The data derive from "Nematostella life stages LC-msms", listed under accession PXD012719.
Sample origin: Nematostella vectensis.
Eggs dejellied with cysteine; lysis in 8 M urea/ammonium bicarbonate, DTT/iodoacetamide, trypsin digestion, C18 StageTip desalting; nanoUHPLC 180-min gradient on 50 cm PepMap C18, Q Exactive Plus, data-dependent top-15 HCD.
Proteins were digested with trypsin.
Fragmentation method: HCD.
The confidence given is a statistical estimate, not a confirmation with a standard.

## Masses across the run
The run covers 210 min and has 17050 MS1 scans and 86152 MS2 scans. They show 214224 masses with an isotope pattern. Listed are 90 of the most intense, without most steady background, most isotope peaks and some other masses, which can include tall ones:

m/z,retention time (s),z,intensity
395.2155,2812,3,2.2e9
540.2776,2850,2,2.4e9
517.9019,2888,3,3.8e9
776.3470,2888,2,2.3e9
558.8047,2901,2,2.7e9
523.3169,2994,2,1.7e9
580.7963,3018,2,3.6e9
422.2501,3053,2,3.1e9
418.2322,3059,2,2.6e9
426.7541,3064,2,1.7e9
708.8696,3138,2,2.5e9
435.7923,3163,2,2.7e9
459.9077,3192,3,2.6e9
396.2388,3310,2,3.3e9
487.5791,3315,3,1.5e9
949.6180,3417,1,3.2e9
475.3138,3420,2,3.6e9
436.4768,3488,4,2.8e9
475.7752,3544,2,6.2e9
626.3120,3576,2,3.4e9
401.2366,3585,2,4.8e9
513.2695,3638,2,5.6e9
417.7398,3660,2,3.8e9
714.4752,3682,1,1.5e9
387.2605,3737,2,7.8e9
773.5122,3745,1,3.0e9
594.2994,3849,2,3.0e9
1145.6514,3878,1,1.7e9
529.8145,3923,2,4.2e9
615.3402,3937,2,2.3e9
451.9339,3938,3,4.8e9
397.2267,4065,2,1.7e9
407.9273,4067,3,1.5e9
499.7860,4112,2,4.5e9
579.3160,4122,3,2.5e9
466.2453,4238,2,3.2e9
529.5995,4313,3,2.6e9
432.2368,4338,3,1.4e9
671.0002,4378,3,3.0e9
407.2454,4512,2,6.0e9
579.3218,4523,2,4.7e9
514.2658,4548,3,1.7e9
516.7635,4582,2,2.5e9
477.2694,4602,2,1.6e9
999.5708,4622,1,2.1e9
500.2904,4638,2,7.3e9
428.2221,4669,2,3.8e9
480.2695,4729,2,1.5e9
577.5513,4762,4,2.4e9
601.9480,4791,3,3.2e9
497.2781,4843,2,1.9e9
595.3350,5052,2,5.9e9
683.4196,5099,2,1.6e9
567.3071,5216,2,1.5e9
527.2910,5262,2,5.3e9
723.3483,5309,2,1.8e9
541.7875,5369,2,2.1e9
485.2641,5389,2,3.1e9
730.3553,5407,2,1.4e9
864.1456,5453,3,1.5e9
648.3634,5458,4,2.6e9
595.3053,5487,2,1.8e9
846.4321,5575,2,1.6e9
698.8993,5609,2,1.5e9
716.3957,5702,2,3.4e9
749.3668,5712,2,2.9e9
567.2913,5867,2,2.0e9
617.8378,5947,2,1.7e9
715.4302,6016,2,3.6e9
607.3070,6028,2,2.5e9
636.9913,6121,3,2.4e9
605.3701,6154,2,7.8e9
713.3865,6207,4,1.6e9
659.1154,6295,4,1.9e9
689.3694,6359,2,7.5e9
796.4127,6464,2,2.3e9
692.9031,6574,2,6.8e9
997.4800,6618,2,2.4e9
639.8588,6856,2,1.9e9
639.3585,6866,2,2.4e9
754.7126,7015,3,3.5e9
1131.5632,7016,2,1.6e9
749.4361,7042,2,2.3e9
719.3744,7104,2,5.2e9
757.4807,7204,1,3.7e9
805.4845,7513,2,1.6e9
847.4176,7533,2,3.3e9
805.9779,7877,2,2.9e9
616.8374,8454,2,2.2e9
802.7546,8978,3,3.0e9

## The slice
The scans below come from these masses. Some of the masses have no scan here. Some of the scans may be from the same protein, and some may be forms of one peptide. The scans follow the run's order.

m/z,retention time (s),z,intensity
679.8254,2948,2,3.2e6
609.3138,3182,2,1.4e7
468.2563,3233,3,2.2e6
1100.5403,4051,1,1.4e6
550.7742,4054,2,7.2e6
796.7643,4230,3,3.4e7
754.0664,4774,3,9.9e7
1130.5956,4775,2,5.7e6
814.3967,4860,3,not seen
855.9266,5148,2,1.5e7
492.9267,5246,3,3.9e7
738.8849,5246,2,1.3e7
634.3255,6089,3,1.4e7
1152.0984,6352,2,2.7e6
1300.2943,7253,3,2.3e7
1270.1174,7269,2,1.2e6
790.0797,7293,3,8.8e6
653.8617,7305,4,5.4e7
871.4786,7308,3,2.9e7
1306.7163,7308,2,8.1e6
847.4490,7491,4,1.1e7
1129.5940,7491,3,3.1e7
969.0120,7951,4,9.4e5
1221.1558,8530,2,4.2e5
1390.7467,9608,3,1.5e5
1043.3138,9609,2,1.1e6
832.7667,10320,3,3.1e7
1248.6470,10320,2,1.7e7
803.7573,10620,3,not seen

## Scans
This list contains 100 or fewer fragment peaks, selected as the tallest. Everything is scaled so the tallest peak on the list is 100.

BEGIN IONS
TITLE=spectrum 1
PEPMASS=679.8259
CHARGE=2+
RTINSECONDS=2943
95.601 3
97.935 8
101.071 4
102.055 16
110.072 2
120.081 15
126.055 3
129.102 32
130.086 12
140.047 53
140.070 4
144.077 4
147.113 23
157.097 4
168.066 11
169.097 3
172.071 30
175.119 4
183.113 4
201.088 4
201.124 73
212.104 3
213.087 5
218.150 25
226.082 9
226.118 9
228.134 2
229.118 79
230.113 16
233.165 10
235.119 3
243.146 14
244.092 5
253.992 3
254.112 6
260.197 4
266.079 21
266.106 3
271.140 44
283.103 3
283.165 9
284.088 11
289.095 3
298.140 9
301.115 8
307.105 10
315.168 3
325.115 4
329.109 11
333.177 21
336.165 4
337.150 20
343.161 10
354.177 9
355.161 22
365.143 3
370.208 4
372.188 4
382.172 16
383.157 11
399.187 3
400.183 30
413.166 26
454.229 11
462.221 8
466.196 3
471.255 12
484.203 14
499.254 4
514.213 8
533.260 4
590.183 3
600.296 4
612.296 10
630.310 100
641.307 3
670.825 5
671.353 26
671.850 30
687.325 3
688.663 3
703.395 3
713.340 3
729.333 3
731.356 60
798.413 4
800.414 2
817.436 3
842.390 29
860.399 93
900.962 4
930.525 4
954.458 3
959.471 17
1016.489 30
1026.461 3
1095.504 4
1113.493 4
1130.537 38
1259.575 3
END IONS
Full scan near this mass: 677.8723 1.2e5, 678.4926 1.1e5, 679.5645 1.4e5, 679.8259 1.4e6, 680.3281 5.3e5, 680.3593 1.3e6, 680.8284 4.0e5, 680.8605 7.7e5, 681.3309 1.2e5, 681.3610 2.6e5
Candidate: VENGVETPAEDAK, probability 99%
Peaks accounted for:
102.055 imm. E
129.102 y1-H2O
130.086 y1-NH3
144.077 internal NG-CO
147.113 y1
157.097 internal GV
169.097 internal PA
172.071 internal NG
201.088 internal AE
201.124 a2
218.150 y2
226.082 internal EN-H2O
229.118 b2
244.092 internal EN
271.140 internal NGV
283.103 internal ENG-H2O
298.140 internal PAE
301.115 internal ENG
315.168 a3
333.177 y3
343.161 b3
372.188 a4
382.172 b4-H2O
383.157 b4-NH3
399.187 internal ETPA
400.183 b4
413.166 internal PAED
462.221 y4
471.255 a5
484.203 internal PAEDA
499.254 b5
533.260 y5
612.296 y6-H2O
630.310 y6
670.825 precursor-H2O++
713.340 y7-H2O
731.356 y7
842.390 y8-H2O
860.399 y8
959.471 y9
1016.489 y10
1130.537 y11
1259.575 y12

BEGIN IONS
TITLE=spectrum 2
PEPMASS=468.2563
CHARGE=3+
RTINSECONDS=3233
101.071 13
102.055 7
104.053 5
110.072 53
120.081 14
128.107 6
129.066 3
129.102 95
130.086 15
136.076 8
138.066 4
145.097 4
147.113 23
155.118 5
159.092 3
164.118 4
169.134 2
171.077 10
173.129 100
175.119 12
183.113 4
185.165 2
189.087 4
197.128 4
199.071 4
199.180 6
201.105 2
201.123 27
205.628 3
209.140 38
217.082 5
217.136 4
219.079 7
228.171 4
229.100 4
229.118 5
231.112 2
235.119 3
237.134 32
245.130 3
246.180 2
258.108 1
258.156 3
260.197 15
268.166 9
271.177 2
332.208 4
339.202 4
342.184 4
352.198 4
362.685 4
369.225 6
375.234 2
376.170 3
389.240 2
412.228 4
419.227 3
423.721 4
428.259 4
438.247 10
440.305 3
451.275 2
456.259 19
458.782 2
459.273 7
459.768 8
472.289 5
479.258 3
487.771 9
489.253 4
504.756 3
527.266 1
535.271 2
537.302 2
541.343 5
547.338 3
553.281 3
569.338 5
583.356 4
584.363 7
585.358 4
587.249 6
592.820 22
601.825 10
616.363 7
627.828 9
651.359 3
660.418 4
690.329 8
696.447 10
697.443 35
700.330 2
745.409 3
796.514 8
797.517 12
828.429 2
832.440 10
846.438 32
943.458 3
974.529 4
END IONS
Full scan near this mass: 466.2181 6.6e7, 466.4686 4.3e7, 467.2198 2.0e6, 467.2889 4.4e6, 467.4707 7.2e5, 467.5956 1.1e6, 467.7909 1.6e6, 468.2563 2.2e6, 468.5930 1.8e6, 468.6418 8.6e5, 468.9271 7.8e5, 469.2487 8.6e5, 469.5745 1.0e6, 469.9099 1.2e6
Candidate: TVEVKPC(+57.02)TVELK, probability 99%
Peaks accounted for:
102.055 imm. E
129.102 y1-H2O
130.086 y1-NH3
147.113 y1
173.129 a2
183.113 b2-H2O
201.123 b2
260.197 y2
389.240 y3
423.721 y7++
479.258 y8-NH3++
487.771 y8++
537.302 y9++
587.249 internal PC(+57.02)TVE
592.820 y10-H2O++
601.825 y10++
651.359 y11++
700.330 internal PC(+57.02)TVEL
828.429 y7-H2O
846.438 y7
974.529 y8

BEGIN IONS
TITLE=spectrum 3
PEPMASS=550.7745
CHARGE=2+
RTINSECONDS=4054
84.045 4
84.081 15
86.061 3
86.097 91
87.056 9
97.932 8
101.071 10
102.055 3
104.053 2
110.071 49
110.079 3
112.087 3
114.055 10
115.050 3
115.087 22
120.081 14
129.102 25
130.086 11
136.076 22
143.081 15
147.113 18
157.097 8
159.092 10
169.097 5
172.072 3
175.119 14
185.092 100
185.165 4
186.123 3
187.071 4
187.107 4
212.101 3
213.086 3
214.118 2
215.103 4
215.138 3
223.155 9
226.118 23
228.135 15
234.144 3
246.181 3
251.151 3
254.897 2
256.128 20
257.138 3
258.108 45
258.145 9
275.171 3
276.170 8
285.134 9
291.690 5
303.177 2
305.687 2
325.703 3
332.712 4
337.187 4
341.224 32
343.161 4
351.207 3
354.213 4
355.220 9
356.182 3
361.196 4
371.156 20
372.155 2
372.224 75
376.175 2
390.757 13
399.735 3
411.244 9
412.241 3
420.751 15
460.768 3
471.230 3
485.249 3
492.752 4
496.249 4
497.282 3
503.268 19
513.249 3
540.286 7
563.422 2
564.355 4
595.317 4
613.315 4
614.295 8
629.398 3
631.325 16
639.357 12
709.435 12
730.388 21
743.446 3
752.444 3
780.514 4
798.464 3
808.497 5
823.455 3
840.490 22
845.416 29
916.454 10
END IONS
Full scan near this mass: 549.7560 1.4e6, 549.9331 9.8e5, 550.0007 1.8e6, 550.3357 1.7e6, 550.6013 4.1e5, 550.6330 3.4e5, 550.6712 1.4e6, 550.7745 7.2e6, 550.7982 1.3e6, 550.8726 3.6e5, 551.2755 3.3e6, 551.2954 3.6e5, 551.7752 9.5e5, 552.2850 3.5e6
Candidate: (+42.01)-AAADVQMPQK, probability 99%
Peaks accounted for:
84.045 imm. Q-NH3
84.081 imm. K-NH3
86.061 a1
101.071 imm. Q
104.053 imm. M
114.055 b1
129.102 y1-H2O
130.086 y1-NH3
147.113 y1
157.097 a2
185.092 b2
228.135 a3
256.128 b3
258.108 internal AAD
258.145 y2-NH3
275.171 y2
343.161 a4
354.213 y3-H2O
371.156 b4
372.224 y3
485.249 y9-H2O++
503.268 y4
614.295 y5-NH3
631.325 y5
730.388 y6
845.416 y7
916.454 y8

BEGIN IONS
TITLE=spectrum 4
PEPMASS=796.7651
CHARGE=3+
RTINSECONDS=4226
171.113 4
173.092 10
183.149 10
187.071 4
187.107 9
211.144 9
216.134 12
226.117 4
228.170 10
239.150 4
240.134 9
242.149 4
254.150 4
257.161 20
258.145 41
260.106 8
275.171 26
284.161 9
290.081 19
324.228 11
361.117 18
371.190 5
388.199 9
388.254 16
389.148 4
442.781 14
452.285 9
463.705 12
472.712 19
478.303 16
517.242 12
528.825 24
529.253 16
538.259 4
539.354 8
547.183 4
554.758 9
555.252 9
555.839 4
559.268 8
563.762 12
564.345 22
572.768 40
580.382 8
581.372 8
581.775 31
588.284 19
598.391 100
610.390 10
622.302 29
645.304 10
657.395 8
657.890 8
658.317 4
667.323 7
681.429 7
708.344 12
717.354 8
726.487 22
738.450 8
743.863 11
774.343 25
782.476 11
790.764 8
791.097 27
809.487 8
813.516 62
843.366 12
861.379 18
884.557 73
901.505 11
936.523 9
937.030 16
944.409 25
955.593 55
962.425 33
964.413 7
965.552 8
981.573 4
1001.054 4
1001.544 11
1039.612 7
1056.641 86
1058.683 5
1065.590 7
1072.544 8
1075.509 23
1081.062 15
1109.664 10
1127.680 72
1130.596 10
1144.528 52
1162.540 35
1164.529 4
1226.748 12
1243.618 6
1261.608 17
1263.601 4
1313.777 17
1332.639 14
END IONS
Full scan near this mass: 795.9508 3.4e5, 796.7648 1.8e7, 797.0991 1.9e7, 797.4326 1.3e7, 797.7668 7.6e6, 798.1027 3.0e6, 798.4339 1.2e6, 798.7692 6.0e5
Candidate: KVC(+57.02)EAGESTLSVATAASKPLIQK, probability 99%
Peaks accounted for:
171.113 internal VA
173.092 internal AT
187.071 internal GE
187.107 internal SV
211.144 b2-NH3
216.134 internal SK
228.170 b2
242.149 internal IQ
257.161 y2-H2O
258.145 y2-NH3
260.106 internal VC(+57.02)
275.171 y2
290.081 internal C(+57.02)E
324.228 internal PLI
361.117 internal C(+57.02)EA
388.199 b3
388.254 y3
389.148 internal VC(+57.02)E
442.781 y8++
452.285 internal PLIQ
472.712 b9-H2O++
478.303 y9++
517.242 b4
528.825 y10++
529.253 b10-H2O++
538.259 b10++
564.345 y11++
572.768 b11-H2O++
581.372 y5-NH3
581.775 b11++
588.284 b5
598.391 y5
622.302 b12-H2O++
645.304 b6
657.395 y13++
658.317 b13-NH3++
708.344 b14-H2O++
717.354 b14++
726.487 y6
743.863 b15-H2O++
774.343 b7
790.764 precursor-H2O+++
791.097 precursor-NH3+++
813.516 y7
843.366 b8-H2O
861.379 b8
884.557 y8
936.523 y19++
937.030 y19++ M+1
944.409 b9-H2O
955.593 y9
962.425 b9
1001.054 y20++
1039.612 y10-NH3
1056.641 y10
1072.544 y21-NH3++
1075.509 b10
1081.062 y21++
1109.664 y11-H2O
1127.680 y11
1130.596 y22++
1144.528 b11-H2O
1162.540 b11
1226.748 y12
1261.608 b12
1313.777 y13
1332.639 b13

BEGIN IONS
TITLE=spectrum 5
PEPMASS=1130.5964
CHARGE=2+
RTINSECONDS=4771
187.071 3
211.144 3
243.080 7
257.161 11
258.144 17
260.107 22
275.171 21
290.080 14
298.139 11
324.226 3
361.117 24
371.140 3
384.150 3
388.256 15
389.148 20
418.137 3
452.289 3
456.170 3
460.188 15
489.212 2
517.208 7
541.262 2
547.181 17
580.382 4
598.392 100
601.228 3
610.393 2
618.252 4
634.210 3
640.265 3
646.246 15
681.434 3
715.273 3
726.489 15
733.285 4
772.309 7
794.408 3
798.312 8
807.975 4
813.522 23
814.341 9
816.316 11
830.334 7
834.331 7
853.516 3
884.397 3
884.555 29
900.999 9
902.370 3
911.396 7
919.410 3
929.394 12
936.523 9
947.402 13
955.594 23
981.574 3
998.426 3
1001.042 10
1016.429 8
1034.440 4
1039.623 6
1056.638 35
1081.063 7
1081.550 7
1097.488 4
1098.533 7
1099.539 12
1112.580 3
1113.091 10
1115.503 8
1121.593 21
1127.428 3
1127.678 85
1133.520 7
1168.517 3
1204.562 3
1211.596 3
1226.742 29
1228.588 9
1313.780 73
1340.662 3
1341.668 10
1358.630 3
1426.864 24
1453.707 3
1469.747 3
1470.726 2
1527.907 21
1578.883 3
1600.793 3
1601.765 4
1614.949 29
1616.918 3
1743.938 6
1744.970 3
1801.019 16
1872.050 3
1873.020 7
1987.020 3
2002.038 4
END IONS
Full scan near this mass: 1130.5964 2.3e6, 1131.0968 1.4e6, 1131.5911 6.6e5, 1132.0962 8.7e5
Relative to scan 4, this peptide measures about 128.10 Da lighter. Recurring here: scan 4's y9, y10, y11, y12, y13, y19++, y20++ and y21++. Shifted by that mass: that scan's b3 to 260.107 (b2 here), b4 to 389.148 (b3 here), b5 to 460.188 (b4 here), b6 to 517.208 (b5 here), b7 to 646.246 (b6 here).
Candidate: VC(+57.02)EAGESTLSVATAASKPLIQK, probability 99%
Peaks accounted for:
187.071 internal GE
211.144 internal PL
257.161 y2-H2O
258.144 y2-NH3
260.107 b2
275.171 y2
290.080 internal C(+57.02)E
324.226 internal PLI
361.117 internal C(+57.02)EA
371.140 b3-H2O
388.256 y3
389.148 b3
418.137 internal C(+57.02)EAG
452.289 internal PLIQ
460.188 b4
489.212 a5
517.208 b5
598.392 y5
618.252 a6
646.246 b6
715.273 b7-H2O
726.489 y6
733.285 b7
807.975 y16++
813.522 y7
816.316 b8-H2O
834.331 b8
884.555 y8
900.999 y18++
929.394 b9-H2O
936.523 y19++
947.402 b9
955.594 y9
1001.042 y20++
1016.429 b10-H2O
1034.440 b10
1039.623 y10-NH3
1056.638 y10
1081.063 y21++
1115.503 b11-H2O
1121.593 precursor-H2O++
1127.678 y11
1133.520 b11
1204.562 b12
1226.742 y12
1313.780 y13
1358.630 b14-H2O
1426.864 y14
1527.907 y15
1614.949 y16
1801.019 y18
1872.050 y19

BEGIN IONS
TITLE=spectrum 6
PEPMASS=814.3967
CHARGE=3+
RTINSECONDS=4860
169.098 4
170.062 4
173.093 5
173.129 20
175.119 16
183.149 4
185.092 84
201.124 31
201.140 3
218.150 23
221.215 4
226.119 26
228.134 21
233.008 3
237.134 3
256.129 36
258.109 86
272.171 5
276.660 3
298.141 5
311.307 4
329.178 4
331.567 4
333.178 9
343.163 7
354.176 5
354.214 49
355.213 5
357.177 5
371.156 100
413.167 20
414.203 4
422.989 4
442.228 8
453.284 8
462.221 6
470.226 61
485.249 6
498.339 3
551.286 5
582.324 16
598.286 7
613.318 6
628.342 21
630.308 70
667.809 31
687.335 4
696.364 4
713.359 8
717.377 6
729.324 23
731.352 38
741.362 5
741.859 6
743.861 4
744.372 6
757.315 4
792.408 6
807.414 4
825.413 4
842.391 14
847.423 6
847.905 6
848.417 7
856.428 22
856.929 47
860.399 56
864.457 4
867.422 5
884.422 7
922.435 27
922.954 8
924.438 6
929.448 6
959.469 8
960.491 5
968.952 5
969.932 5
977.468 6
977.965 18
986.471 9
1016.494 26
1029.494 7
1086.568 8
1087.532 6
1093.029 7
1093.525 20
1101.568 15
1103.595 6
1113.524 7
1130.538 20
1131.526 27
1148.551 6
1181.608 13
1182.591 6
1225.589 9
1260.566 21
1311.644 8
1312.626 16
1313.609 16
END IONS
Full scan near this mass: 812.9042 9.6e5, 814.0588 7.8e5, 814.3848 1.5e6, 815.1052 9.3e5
Compared with scan 1, this peptide measures about 1082.53 Da heavier. The peaks in common include scan 1's y3, y4, y6, y7, y8, y9, y10 and y11. Shifted by that mass: that scan's b2 to 1311.644 (b12 here).
Candidate: (+43.01)-AAADVQMPQKVENGVETPAEDAK, probability 70%
Peaks accounted for:
201.124 y2-NH3
218.150 y2
258.109 internal AAD
298.141 internal PAE
333.178 y3
343.163 internal DVQ
354.214 internal PQK
357.177 y7-H2O++
413.167 internal PAED
453.284 internal PQKV
462.221 y4
582.324 internal PQKVE
630.308 y6
696.364 internal PQKVEN
713.359 y7-H2O
731.352 y7
741.859 b14++
743.861 y14++
842.391 y8-H2O
847.423 y16-H2O++
847.905 y16-NH3++
856.428 y16++
860.399 y8
959.469 y9
977.468 y18-NH3++
1016.494 y10
1093.029 y20++
1113.524 y11-NH3
1130.538 y11
1182.591 b11
1311.644 b12

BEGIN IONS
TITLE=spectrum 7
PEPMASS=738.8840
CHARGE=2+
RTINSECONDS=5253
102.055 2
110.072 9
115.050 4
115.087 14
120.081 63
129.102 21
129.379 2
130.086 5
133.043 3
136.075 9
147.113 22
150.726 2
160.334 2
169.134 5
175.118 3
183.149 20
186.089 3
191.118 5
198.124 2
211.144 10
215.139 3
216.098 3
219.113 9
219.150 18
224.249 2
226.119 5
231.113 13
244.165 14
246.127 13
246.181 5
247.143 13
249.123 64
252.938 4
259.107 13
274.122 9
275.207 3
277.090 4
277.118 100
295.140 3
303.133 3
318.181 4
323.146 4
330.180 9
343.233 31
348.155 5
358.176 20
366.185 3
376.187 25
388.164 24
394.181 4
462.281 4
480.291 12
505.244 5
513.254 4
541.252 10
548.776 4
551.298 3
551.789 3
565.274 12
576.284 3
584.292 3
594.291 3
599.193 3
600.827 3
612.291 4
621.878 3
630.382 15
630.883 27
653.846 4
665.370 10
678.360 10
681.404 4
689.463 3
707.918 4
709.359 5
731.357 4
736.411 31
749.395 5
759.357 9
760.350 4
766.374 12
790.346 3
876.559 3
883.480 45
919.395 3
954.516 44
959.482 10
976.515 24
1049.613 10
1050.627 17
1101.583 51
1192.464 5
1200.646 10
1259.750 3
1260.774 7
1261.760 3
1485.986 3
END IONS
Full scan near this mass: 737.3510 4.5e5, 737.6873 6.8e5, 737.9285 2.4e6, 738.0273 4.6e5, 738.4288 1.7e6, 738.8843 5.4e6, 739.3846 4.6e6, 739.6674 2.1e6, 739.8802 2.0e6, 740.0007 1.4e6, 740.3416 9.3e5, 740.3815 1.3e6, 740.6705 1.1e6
Candidate: EFVFAFANAHPVK, probability 99%
Peaks accounted for:
102.055 a1
110.072 imm. H
120.081 imm. F
129.102 y1-H2O
130.086 y1-NH3
147.113 y1
186.089 internal AN
191.118 internal FA-CO
219.113 internal FA
219.150 internal FV-CO
246.181 y2
247.143 internal FV
249.123 a2
259.107 b2-H2O
277.118 b2
318.181 internal VFA
323.146 internal NAH
343.233 y3
358.176 b3-H2O
376.187 b3
394.181 internal ANAH
462.281 y4-H2O
480.291 y4
505.244 b4-H2O
551.298 y10++
576.284 b5-H2O
594.291 b5
600.827 y11++
665.370 y6
736.411 y7
883.480 y8
954.516 y9
1101.583 y10
1200.646 y11

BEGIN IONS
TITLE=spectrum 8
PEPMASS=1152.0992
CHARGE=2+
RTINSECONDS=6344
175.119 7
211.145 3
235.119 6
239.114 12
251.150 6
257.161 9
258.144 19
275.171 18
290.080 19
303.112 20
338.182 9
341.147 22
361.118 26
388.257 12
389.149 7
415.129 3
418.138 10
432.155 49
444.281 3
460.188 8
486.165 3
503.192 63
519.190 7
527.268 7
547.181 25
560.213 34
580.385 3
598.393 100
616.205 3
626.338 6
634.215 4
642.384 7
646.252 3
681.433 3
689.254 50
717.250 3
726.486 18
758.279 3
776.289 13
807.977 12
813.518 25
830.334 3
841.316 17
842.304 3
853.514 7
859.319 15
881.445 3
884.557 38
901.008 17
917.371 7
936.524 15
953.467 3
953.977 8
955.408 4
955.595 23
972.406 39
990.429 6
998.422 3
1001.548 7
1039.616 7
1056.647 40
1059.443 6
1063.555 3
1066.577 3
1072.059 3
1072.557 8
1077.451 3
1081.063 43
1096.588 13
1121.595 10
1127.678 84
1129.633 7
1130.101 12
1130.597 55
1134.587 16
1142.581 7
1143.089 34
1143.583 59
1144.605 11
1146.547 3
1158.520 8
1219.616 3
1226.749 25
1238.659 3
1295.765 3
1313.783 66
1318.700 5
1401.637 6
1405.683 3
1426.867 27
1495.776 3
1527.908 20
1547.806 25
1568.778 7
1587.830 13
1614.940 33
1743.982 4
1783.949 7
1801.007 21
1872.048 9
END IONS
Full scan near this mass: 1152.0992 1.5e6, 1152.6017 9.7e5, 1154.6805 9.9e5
Relative to scan 5, this peptide measures about 43.01 Da heavier. Recurring here: scan 5's y15, y16, y16++, y18, y18++, y19, y19++ and y21++. Moved by the same mass: scan 5's b2 to 303.112, b3 to 432.155, b4 to 503.192, b5 to 560.213, b6 to 689.254.
Candidate: (+43.01)-VC(+57.02)EAGESTLSVATAASKPLIQK, probability 90%
Peaks accounted for:
211.145 internal PL
257.161 y2-H2O
258.144 y2-NH3
275.171 y2
290.080 internal C(+57.02)E
303.112 b2
361.118 internal C(+57.02)EA
388.257 y3
418.138 internal C(+57.02)EAG
432.155 b3
503.192 b4
560.213 b5
598.393 y5
689.254 b6
726.486 y6
758.279 b7-H2O
776.289 b7
807.977 y16++
813.518 y7
859.319 b8-H2O
884.557 y8
901.008 y18++
936.524 y19++
955.595 y9
972.406 b9-H2O
990.429 b9
1039.616 y10-NH3
1056.647 y10
1059.443 b10-H2O
1072.059 y21-H2O++
1072.557 y21-NH3++
1077.451 b10
1081.063 y21++
1127.678 y11
1143.089 precursor-H2O++
1143.583 precursor-NH3++
1158.520 b11-H2O
1226.749 y12
1295.765 y13-H2O
1313.783 y13
1401.637 b14-H2O
1426.867 y14
1527.908 y15
1614.940 y16
1743.982 y17
1801.007 y18
1872.048 y19

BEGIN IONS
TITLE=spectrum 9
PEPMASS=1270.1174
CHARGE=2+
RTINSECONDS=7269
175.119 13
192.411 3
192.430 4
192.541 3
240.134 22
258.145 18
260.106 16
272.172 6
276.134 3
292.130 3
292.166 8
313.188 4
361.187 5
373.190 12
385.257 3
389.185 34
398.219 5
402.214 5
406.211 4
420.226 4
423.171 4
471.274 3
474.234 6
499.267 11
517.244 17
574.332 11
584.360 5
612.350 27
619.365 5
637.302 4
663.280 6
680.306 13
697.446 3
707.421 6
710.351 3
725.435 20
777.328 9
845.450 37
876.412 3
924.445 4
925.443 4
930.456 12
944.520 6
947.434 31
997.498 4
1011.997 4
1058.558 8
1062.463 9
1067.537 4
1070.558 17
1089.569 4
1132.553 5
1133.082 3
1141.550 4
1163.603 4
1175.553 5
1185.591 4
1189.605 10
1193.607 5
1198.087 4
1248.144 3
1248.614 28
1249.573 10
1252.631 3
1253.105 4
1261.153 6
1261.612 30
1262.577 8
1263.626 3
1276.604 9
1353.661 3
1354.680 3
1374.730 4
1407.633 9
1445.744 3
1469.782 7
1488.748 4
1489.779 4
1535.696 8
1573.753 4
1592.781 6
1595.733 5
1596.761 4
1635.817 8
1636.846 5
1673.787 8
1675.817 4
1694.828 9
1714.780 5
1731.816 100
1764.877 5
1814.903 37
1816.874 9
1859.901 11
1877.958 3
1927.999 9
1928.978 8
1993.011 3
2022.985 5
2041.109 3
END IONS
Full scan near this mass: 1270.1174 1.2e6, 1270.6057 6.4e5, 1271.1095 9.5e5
Candidate: (+43.01)-TLMQYKPVQMTIDAVNC(+57.02)AQER, probability 90%
Peaks accounted for:
175.119 y1
240.134 b2-H2O
258.145 b2
260.106 internal MQ
292.130 internal QY
292.166 internal YK
361.187 a3
373.190 internal LMQ
389.185 b3
420.226 internal QYK
423.171 internal MQY
517.244 b4
663.280 y5
680.306 b5
777.328 y6
876.412 y7
930.456 y16++
947.434 y8
1011.997 y17++
1062.463 y9
1132.553 y19-H2O++
1141.550 y19++
1175.553 y10
1198.087 y20++
1261.612 precursor-NH3++
1263.626 b10
1276.604 y11
1407.633 y12
1535.696 y13
1592.781 b13
1714.780 y15-NH3
1731.816 y15
1859.901 y16
2022.985 y17

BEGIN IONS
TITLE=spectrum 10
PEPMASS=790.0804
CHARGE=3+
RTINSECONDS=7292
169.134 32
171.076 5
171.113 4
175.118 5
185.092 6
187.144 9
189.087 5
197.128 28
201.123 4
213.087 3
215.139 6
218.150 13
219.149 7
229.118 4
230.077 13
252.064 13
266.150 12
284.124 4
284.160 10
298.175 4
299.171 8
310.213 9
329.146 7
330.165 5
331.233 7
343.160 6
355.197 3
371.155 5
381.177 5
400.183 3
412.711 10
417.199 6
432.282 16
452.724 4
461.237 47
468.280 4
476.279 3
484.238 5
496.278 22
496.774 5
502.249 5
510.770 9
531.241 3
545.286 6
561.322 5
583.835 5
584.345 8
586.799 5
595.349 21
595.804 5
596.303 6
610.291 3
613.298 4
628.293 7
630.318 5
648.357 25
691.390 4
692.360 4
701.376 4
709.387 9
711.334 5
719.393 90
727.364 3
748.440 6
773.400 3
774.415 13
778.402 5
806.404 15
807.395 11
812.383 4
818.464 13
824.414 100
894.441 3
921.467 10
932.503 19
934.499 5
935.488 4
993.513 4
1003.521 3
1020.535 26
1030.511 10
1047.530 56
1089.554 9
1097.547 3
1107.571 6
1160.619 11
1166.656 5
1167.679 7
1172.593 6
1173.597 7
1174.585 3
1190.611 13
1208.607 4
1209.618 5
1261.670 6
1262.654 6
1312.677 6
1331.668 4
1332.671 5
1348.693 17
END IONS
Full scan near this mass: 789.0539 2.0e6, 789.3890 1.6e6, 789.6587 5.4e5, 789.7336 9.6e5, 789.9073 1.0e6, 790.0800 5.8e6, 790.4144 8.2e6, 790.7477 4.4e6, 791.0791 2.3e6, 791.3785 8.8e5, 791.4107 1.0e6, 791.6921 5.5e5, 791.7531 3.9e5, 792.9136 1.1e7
Candidate: PVIGEVNDPVSTIDNVASETLAK, probability 99%
Peaks accounted for:
169.134 a2
171.076 internal ST-H2O
171.113 internal IG
185.092 internal DP-CO
187.144 internal TI-CO
189.087 internal ST
197.128 b2
201.123 y2-NH3
213.087 internal DP
215.139 internal TI
218.150 y2
229.118 internal EV
230.077 internal ND
266.150 internal PVS-H2O
284.160 internal PVS
310.213 b3
329.146 internal VND
330.165 internal TID
331.233 y3
343.160 internal EVN
400.183 internal GEVN
417.199 internal STID
432.282 y4
468.280 a5
496.278 b5
561.322 y5
595.349 b6
648.357 y6
692.360 b7-NH3
701.376 y7-H2O
709.387 b7
719.393 y7
806.404 b8-H2O
807.395 b8-NH3
818.464 y8
824.414 b8
921.467 b9
932.503 y9
1020.535 b10
1030.511 y10-NH3
1047.530 y10
1089.554 b11-H2O
1107.571 b11
1160.619 y11
1190.611 b12-H2O
1208.607 b12
1209.618 b12 M+1
1261.670 y12
1331.668 y13-NH3
1332.671 y13-NH3 M+1
1348.693 y13

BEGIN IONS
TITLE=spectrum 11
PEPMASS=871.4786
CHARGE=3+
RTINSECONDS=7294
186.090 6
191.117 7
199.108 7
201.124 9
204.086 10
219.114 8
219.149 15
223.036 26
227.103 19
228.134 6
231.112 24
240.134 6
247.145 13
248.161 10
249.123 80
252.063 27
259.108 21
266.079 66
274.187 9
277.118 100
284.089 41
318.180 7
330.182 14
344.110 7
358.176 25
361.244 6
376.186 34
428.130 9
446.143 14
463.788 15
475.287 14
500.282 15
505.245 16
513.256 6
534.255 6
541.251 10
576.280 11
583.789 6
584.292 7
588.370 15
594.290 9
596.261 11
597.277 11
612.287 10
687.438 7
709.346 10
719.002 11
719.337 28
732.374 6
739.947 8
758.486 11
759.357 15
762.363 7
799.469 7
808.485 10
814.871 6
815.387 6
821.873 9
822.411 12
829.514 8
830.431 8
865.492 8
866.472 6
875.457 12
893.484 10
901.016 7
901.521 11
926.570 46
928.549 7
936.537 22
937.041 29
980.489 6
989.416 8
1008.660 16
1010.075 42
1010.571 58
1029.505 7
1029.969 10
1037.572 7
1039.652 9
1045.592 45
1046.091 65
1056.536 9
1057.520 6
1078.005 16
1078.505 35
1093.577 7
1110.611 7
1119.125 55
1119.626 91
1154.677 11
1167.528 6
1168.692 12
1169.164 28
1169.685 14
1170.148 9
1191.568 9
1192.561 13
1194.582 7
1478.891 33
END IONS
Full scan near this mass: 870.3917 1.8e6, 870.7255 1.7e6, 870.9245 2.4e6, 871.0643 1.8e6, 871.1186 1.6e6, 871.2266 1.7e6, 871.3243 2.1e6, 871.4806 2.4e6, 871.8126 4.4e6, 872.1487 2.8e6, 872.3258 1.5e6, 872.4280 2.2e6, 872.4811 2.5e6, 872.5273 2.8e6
Compared with scan 7, this peptide measures about 1135.66 Da heavier. Shared peaks include scan 7's b2, b3 and b5. Shifted by that mass, divided by the ion's charge: scan 7's y3 to 1478.891 (y14 here), y10++ to 1119.125 (y21++ here).
Candidate: EFVFAFANAHPVKDLPAAVLNLTK, probability 99%
Peaks accounted for:
240.134 internal PAA
248.161 y2
249.123 a2
259.108 b2-H2O
277.118 b2
318.180 internal VFA
358.176 b3-H2O
361.244 y3
376.186 b3
463.788 y9++
475.287 y4
505.245 b4-H2O
576.280 b5-H2O
588.370 y5
594.290 b5
687.438 y6
739.947 y14++
799.469 y15-H2O++
808.485 y15++
829.514 y8
901.016 y17++
901.521 y17++ M+1
926.570 y9
936.537 y18++
937.041 y18++ M+1
1010.075 y19++
1010.571 y19++ M+1
1039.652 y10
1045.592 y20++
1046.091 y20++ M+1
1110.611 y21-NH3++
1119.125 y21++
1119.626 y21++ M+1
1154.677 y11
1478.891 y14

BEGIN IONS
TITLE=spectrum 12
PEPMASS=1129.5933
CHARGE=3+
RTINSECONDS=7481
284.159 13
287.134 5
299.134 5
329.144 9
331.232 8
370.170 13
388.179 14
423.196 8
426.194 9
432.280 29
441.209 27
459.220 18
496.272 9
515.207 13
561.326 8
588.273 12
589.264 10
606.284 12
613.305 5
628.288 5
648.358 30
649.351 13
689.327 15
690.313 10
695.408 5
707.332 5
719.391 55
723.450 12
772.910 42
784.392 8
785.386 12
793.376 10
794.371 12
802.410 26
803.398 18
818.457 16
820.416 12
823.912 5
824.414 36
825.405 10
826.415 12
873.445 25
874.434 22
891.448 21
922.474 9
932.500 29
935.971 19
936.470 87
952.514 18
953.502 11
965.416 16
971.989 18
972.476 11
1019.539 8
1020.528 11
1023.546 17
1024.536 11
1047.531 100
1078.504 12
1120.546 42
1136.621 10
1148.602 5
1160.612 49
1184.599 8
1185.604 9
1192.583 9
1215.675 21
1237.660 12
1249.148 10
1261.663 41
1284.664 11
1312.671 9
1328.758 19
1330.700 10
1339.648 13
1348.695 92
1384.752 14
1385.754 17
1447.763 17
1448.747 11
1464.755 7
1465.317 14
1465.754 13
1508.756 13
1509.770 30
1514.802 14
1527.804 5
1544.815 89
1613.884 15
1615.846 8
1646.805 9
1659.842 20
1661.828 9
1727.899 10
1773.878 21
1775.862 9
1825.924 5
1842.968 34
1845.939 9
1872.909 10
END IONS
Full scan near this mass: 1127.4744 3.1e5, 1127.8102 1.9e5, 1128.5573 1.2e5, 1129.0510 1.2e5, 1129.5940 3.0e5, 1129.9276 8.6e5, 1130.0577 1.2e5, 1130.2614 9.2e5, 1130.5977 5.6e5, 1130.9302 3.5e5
Against scan 10, the neutral mass is about 1018.54 Da heavier. Shared peaks include scan 10's y6, y7, y8, y9, y10, y11, y12 and y13. Shifted by that mass: scan 10's b2 to 1215.675 (b12 here), b3 to 1328.758 (b13 here), b5 to 1514.802 (b15 here), b6 to 1613.884 (b16 here), b7 to 1727.899 (b17 here).
Candidate: ATNTAFTLAKPVIGEVNDPVSTIDNVASETLAK, probability 99%
Peaks accounted for:
284.159 internal PVS
287.134 b3
329.144 internal VND
331.232 y3
370.170 b4-H2O
388.179 b4
426.194 internal VNDP
432.280 y4
441.209 b5-H2O
459.220 b5
496.272 internal PVIGE
561.326 y5
588.273 b6-H2O
589.264 b6-NH3
606.284 b6
648.358 y6
689.327 b7-H2O
690.313 b7-NH3
707.332 b7
719.391 y7
772.910 y15++
802.410 b8-H2O
803.398 b8-NH3
818.457 y8
820.416 b8
873.445 b9-H2O
874.434 b9-NH3
891.448 b9
932.500 y9
1019.539 b10
1047.531 y10
1160.612 y11
1184.599 y23++
1215.675 b12
1261.663 y12
1328.758 b13
1330.700 y13-H2O
1348.695 y13
1385.754 b14
1447.763 y14
1464.755 y28++
1514.802 b15
1527.804 y15-NH3
1544.815 y15
1613.884 b16
1659.842 y16
1727.899 b17
1773.878 y17
1825.924 b18-NH3
1842.968 b18

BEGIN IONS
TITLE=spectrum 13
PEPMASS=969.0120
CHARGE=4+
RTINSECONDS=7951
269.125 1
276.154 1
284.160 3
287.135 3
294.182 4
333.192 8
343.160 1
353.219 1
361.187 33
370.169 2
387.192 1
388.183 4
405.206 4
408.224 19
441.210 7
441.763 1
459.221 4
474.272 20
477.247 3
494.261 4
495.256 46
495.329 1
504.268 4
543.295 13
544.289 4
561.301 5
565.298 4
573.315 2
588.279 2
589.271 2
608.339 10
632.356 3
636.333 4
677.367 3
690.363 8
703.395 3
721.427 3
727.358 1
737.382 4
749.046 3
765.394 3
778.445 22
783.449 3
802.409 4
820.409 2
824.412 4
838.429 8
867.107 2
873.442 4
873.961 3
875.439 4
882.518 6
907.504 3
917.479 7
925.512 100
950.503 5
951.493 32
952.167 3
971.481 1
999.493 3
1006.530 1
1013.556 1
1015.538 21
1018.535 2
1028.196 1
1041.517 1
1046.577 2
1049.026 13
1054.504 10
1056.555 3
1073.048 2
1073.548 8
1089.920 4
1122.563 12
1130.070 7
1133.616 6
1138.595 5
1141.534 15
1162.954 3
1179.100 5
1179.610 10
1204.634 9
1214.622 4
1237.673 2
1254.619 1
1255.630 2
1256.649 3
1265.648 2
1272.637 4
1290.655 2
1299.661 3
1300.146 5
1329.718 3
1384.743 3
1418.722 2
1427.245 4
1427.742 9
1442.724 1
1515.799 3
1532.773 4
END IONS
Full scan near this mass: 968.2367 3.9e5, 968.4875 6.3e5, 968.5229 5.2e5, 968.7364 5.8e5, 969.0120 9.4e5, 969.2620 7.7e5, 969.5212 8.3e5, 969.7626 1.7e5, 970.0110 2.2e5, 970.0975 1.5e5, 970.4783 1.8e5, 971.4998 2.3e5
Candidate: ATNTAFTLAKPVIGEVNDPVSTIDNVASETLAKVEEK at M+1, probability 99%
Peaks accounted for:
269.125 b3-H2O
276.154 y2
284.160 internal PVS
287.135 b3
343.160 internal EVN
370.169 b4-H2O
387.192 y3-H2O
388.183 b4
441.210 b5-H2O
459.221 b5
504.268 y4
588.279 b6-H2O
589.271 b6-NH3
608.339 b12++
632.356 y5
677.367 y19+++
703.395 y6
802.409 b8-H2O
820.409 b8
873.442 b9-H2O
873.961 y16++
917.479 y17++
1006.530 y19-H2O++
1015.538 y19++
1046.577 y9
1073.048 y20++
1073.548 y20++ M+1
1130.070 y21++
1133.616 y10
1138.595 y32+++
1179.610 y22++
1204.634 y11
1272.637 y24++
1418.722 y27-NH3++
1427.245 y27++
1427.742 y27++ M+1
1532.773 y14

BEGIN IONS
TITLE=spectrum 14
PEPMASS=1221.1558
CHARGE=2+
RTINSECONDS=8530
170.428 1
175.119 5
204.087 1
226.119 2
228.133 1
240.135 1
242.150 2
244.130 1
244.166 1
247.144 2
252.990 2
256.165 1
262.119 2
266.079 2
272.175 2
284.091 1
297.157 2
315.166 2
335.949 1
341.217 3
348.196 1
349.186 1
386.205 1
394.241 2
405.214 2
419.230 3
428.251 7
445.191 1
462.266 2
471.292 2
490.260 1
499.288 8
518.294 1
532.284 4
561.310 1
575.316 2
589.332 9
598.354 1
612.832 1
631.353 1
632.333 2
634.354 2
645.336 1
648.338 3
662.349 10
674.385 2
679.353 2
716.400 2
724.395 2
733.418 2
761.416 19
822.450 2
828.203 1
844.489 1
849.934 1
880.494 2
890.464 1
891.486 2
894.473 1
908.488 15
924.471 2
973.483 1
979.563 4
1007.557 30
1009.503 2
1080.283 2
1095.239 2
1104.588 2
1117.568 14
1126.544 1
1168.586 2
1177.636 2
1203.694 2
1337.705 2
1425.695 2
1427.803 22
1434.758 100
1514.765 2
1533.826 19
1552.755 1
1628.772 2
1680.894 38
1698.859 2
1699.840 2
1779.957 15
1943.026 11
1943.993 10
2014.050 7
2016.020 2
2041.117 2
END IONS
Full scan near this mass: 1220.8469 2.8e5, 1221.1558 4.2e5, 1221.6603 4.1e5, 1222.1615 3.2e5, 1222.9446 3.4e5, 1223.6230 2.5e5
Candidate: DKALAYVFVPSNVIAEYVLSSR, probability 99%
Peaks accounted for:
175.119 y1
226.119 b2-H2O
244.130 b2
247.144 internal VF
256.165 internal ALA
297.157 b3-H2O
315.166 b3
349.186 y3
419.230 internal ALAY
428.251 b4
462.266 y4
471.292 a5
499.288 b5
634.354 a6
662.349 b6
724.395 y6
761.416 b7
880.494 a8
908.488 b8
924.471 y8
979.563 a9
1007.557 b9
1337.705 y12
1434.758 y13
1533.826 y14
1680.894 y15
1779.957 y16
1943.026 y17
2014.050 y18

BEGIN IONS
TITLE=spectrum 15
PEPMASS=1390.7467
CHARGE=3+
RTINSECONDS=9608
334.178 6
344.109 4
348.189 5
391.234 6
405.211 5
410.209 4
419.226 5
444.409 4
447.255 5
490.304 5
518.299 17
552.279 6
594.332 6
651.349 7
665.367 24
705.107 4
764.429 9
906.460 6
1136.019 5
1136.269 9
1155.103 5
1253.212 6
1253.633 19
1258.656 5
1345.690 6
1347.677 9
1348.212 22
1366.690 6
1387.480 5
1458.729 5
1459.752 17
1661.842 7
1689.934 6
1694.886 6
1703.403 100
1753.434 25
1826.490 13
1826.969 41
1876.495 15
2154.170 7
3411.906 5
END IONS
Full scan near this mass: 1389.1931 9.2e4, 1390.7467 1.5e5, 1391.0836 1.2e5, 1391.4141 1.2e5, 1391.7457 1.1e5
Candidate: ALAYVFVPSN(+0.98)VIAEYVLSSRPVQWIIPHIVSEEDLSK, probability 25%; alternatively ALAYVFVPSNVIAEYVLSSRPVQWIIPHIVSEEDLSK at M+1, probability 25%
Peaks accounted for (top candidate):
334.178 internal AYV
348.189 internal LAY
391.234 a4
410.209 internal YVF
419.226 b4
490.304 a5
518.299 b5
665.367 b6
764.429 b7
1253.633 y11
1258.656 b12-NH3
1348.212 y23++
1458.729 b14-NH3
1694.886 y30-H2O++
1753.434 y31++
1826.969 y32++
1876.495 y33++

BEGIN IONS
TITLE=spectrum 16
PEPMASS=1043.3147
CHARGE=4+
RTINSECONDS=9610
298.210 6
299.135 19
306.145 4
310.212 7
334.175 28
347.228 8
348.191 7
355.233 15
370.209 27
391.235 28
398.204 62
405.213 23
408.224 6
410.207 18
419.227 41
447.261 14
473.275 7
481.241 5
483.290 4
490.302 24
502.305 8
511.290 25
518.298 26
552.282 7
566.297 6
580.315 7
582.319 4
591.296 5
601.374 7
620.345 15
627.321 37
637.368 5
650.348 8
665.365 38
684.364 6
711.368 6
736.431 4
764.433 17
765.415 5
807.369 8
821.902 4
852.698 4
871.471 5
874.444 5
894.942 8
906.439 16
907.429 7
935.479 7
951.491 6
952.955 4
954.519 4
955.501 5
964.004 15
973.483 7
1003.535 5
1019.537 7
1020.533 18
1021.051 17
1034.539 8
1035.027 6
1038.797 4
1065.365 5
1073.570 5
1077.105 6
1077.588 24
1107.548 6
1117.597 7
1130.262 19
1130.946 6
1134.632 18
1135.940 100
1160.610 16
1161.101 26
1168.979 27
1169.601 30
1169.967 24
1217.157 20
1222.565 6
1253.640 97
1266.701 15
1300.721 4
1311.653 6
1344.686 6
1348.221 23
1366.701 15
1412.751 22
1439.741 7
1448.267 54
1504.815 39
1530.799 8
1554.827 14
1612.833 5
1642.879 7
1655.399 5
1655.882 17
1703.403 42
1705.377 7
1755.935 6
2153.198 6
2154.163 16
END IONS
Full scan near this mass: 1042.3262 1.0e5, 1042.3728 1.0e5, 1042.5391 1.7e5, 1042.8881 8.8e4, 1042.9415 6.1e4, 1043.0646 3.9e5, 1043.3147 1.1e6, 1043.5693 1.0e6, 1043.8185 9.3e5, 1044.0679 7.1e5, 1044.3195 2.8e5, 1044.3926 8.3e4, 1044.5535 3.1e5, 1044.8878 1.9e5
Candidate: ALAYVFVPSNVIAEYVLSSRPVQWIIPHIVSEEDLSK at M+1, probability 98%
Peaks accounted for:
299.135 internal PSN
334.175 internal AYV
347.228 y3
348.191 internal LAY
391.235 a4
398.204 internal VPSN
410.207 internal YVF
419.227 b4
447.261 internal LAYV
481.241 internal AYVF
490.302 a5
511.290 internal PSNVI
518.298 b5
582.319 internal PSNVIA
591.296 y5
627.321 y11++
637.368 a6
665.365 b6
764.433 b7
807.369 y7
906.439 y8
1003.535 y26+++
1019.537 y9
1020.533 y9 M+1
1038.797 precursor-NH3++++
1073.570 y18++
1135.940 y30+++
1160.610 y20++
1168.979 y31+++
1217.157 y21++
1253.640 y11
1266.701 y22++
1348.221 y23++
1366.701 y12
1412.751 y24++
1439.741 y25-NH3++
1448.267 y25++
1504.815 y26++
1703.403 y30++

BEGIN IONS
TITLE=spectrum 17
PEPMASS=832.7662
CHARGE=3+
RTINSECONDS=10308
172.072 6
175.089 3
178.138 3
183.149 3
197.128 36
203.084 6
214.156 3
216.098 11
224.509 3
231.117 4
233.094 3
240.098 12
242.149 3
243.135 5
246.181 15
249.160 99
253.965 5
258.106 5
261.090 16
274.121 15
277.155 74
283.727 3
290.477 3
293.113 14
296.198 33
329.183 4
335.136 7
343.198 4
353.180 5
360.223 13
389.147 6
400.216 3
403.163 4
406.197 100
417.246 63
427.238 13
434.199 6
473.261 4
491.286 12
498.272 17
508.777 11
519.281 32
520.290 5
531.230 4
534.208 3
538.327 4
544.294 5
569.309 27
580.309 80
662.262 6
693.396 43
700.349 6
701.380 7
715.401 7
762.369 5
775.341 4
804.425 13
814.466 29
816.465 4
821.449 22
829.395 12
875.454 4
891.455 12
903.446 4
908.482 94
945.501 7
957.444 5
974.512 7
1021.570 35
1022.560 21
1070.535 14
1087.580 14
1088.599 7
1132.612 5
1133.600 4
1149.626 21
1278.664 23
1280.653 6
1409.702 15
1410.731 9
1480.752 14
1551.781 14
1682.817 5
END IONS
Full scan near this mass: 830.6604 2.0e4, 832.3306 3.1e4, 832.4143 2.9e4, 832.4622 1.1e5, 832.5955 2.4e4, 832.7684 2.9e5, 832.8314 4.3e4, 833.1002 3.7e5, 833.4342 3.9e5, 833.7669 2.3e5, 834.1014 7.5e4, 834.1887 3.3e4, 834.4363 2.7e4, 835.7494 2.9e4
Candidate: LYELPVVMAAMEQLSQIYGNVK, probability 99%
Peaks accounted for:
172.072 internal GN
175.089 internal MA-CO
197.128 internal PV
203.084 internal MA
214.156 internal QL-CO
216.098 internal SQ
231.117 internal VM
233.094 internal ME-CO
240.098 internal EQ-H2O
242.149 internal QL
243.135 internal EL
246.181 y2
249.160 a2
258.106 internal EQ
261.090 internal ME
274.121 internal MAA
277.155 b2
293.113 internal YE
296.198 internal PVV
329.183 internal QLS
335.136 internal YGN
343.198 y3-NH3
360.223 y3
389.147 internal MEQ
400.216 y4-NH3
403.163 internal AAME
406.197 b3
417.246 y4
427.238 internal PVVM
434.199 internal YGNV
491.286 a4
498.272 internal PVVMA
519.281 b4
569.309 internal PVVMAA
580.309 y5
693.396 y6
715.401 b6
804.425 y7-NH3
814.466 b7
821.449 y7
891.455 y16++
908.482 y8
945.501 b8
1021.570 y9
1087.580 b10
1132.612 y10-NH3
1149.626 y10
1278.664 y11
1409.702 y12
1480.752 y13
1551.781 y14
1682.817 y15

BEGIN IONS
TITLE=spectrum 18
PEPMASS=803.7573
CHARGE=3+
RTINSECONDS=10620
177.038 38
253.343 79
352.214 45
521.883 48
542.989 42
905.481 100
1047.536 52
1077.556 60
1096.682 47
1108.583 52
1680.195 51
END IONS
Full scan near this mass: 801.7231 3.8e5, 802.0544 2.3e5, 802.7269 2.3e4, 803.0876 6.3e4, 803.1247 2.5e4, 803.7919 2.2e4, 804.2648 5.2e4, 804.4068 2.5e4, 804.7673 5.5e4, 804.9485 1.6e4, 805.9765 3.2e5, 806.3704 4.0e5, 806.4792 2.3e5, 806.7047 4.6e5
Candidate: GRSLVTSGFVENIQDTTNEIVK at M+2, probability 60%
Peaks accounted for:
905.481 b9
1047.536 y9

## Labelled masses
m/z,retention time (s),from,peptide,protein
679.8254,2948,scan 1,VENGVETPAEDAK,Perilipin (A7SZB9)
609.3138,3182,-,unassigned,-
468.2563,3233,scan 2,TVEVKPC(+57.02)TVELK,Septin (A7SP25)
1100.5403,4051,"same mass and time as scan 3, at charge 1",(+42.01)-AAADVQMPQK,Perilipin (A7SZB9)
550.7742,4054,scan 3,(+42.01)-AAADVQMPQK,Perilipin (A7SZB9)
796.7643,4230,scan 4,KVC(+57.02)EAGESTLSVATAASKPLIQK,Perilipin (A7SZB9)
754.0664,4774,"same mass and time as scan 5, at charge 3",VC(+57.02)EAGESTLSVATAASKPLIQK,Perilipin (A7SZB9)
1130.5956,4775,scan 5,VC(+57.02)EAGESTLSVATAASKPLIQK,Perilipin (A7SZB9)
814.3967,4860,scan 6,(+43.01)-AAADVQMPQKVENGVETPAEDAK (uncertain),"Perilipin (A7SZB9), if the peptide is right"
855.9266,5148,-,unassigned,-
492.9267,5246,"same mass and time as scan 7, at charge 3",EFVFAFANAHPVK,Perilipin (A7SZB9)
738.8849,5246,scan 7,EFVFAFANAHPVK,Perilipin (A7SZB9)
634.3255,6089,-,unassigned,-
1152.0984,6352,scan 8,(+43.01)-VC(+57.02)EAGESTLSVATAASKPLIQK,Perilipin (A7SZB9)
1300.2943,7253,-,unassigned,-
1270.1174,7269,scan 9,(+43.01)-TLMQYKPVQMTIDAVNC(+57.02)AQER,Perilipin (A7SZB9)
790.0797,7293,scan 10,PVIGEVNDPVSTIDNVASETLAK,Perilipin (A7SZB9)
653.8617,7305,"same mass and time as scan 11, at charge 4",EFVFAFANAHPVKDLPAAVLNLTK,Perilipin (A7SZB9)
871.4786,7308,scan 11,EFVFAFANAHPVKDLPAAVLNLTK,Perilipin (A7SZB9)
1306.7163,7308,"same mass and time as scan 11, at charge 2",EFVFAFANAHPVKDLPAAVLNLTK,Perilipin (A7SZB9)
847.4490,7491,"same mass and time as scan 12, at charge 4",ATNTAFTLAKPVIGEVNDPVSTIDNVASETLAK,Perilipin (A7SZB9)
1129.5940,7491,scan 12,ATNTAFTLAKPVIGEVNDPVSTIDNVASETLAK,Perilipin (A7SZB9)
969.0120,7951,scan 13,ATNTAFTLAKPVIGEVNDPVSTIDNVASETLAKVEEK at M+1,Perilipin (A7SZB9)
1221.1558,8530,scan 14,DKALAYVFVPSNVIAEYVLSSR,Perilipin (A7SZB9)
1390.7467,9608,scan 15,ALAYVFVPSN(+0.98)VIAEYVLSSRPVQWIIPHIVSEEDLSK (only a guess),"Perilipin (A7SZB9), if the peptide is right"
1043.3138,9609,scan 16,ALAYVFVPSNVIAEYVLSSRPVQWIIPHIVSEEDLSK at M+1,Perilipin (A7SZB9)
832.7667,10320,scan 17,LYELPVVMAAMEQLSQIYGNVK,Perilipin (A7SZB9)
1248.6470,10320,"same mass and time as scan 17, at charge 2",LYELPVVMAAMEQLSQIYGNVK,Perilipin (A7SZB9)
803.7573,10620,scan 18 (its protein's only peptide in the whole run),GRSLVTSGFVENIQDTTNEIVK at M+2 (uncertain),"YqaJ viral recombinase domain-containing protein (A7SPC6), if the peptide is right (rests on one peptide)"

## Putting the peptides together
- Scans 1, 3, 4, 5, 7, 8, 9, 10, 11, 12, 13, 14, 16 and 17: 13 peptides of Perilipin (NEMVEDRAFT_v1g237612, A7SZB9). These scans cover residues 2-24, 30-51, 59-118, 218-238, 277-300 and 311-349 of its 369 residues. Scans 6 and 15 may belong here too.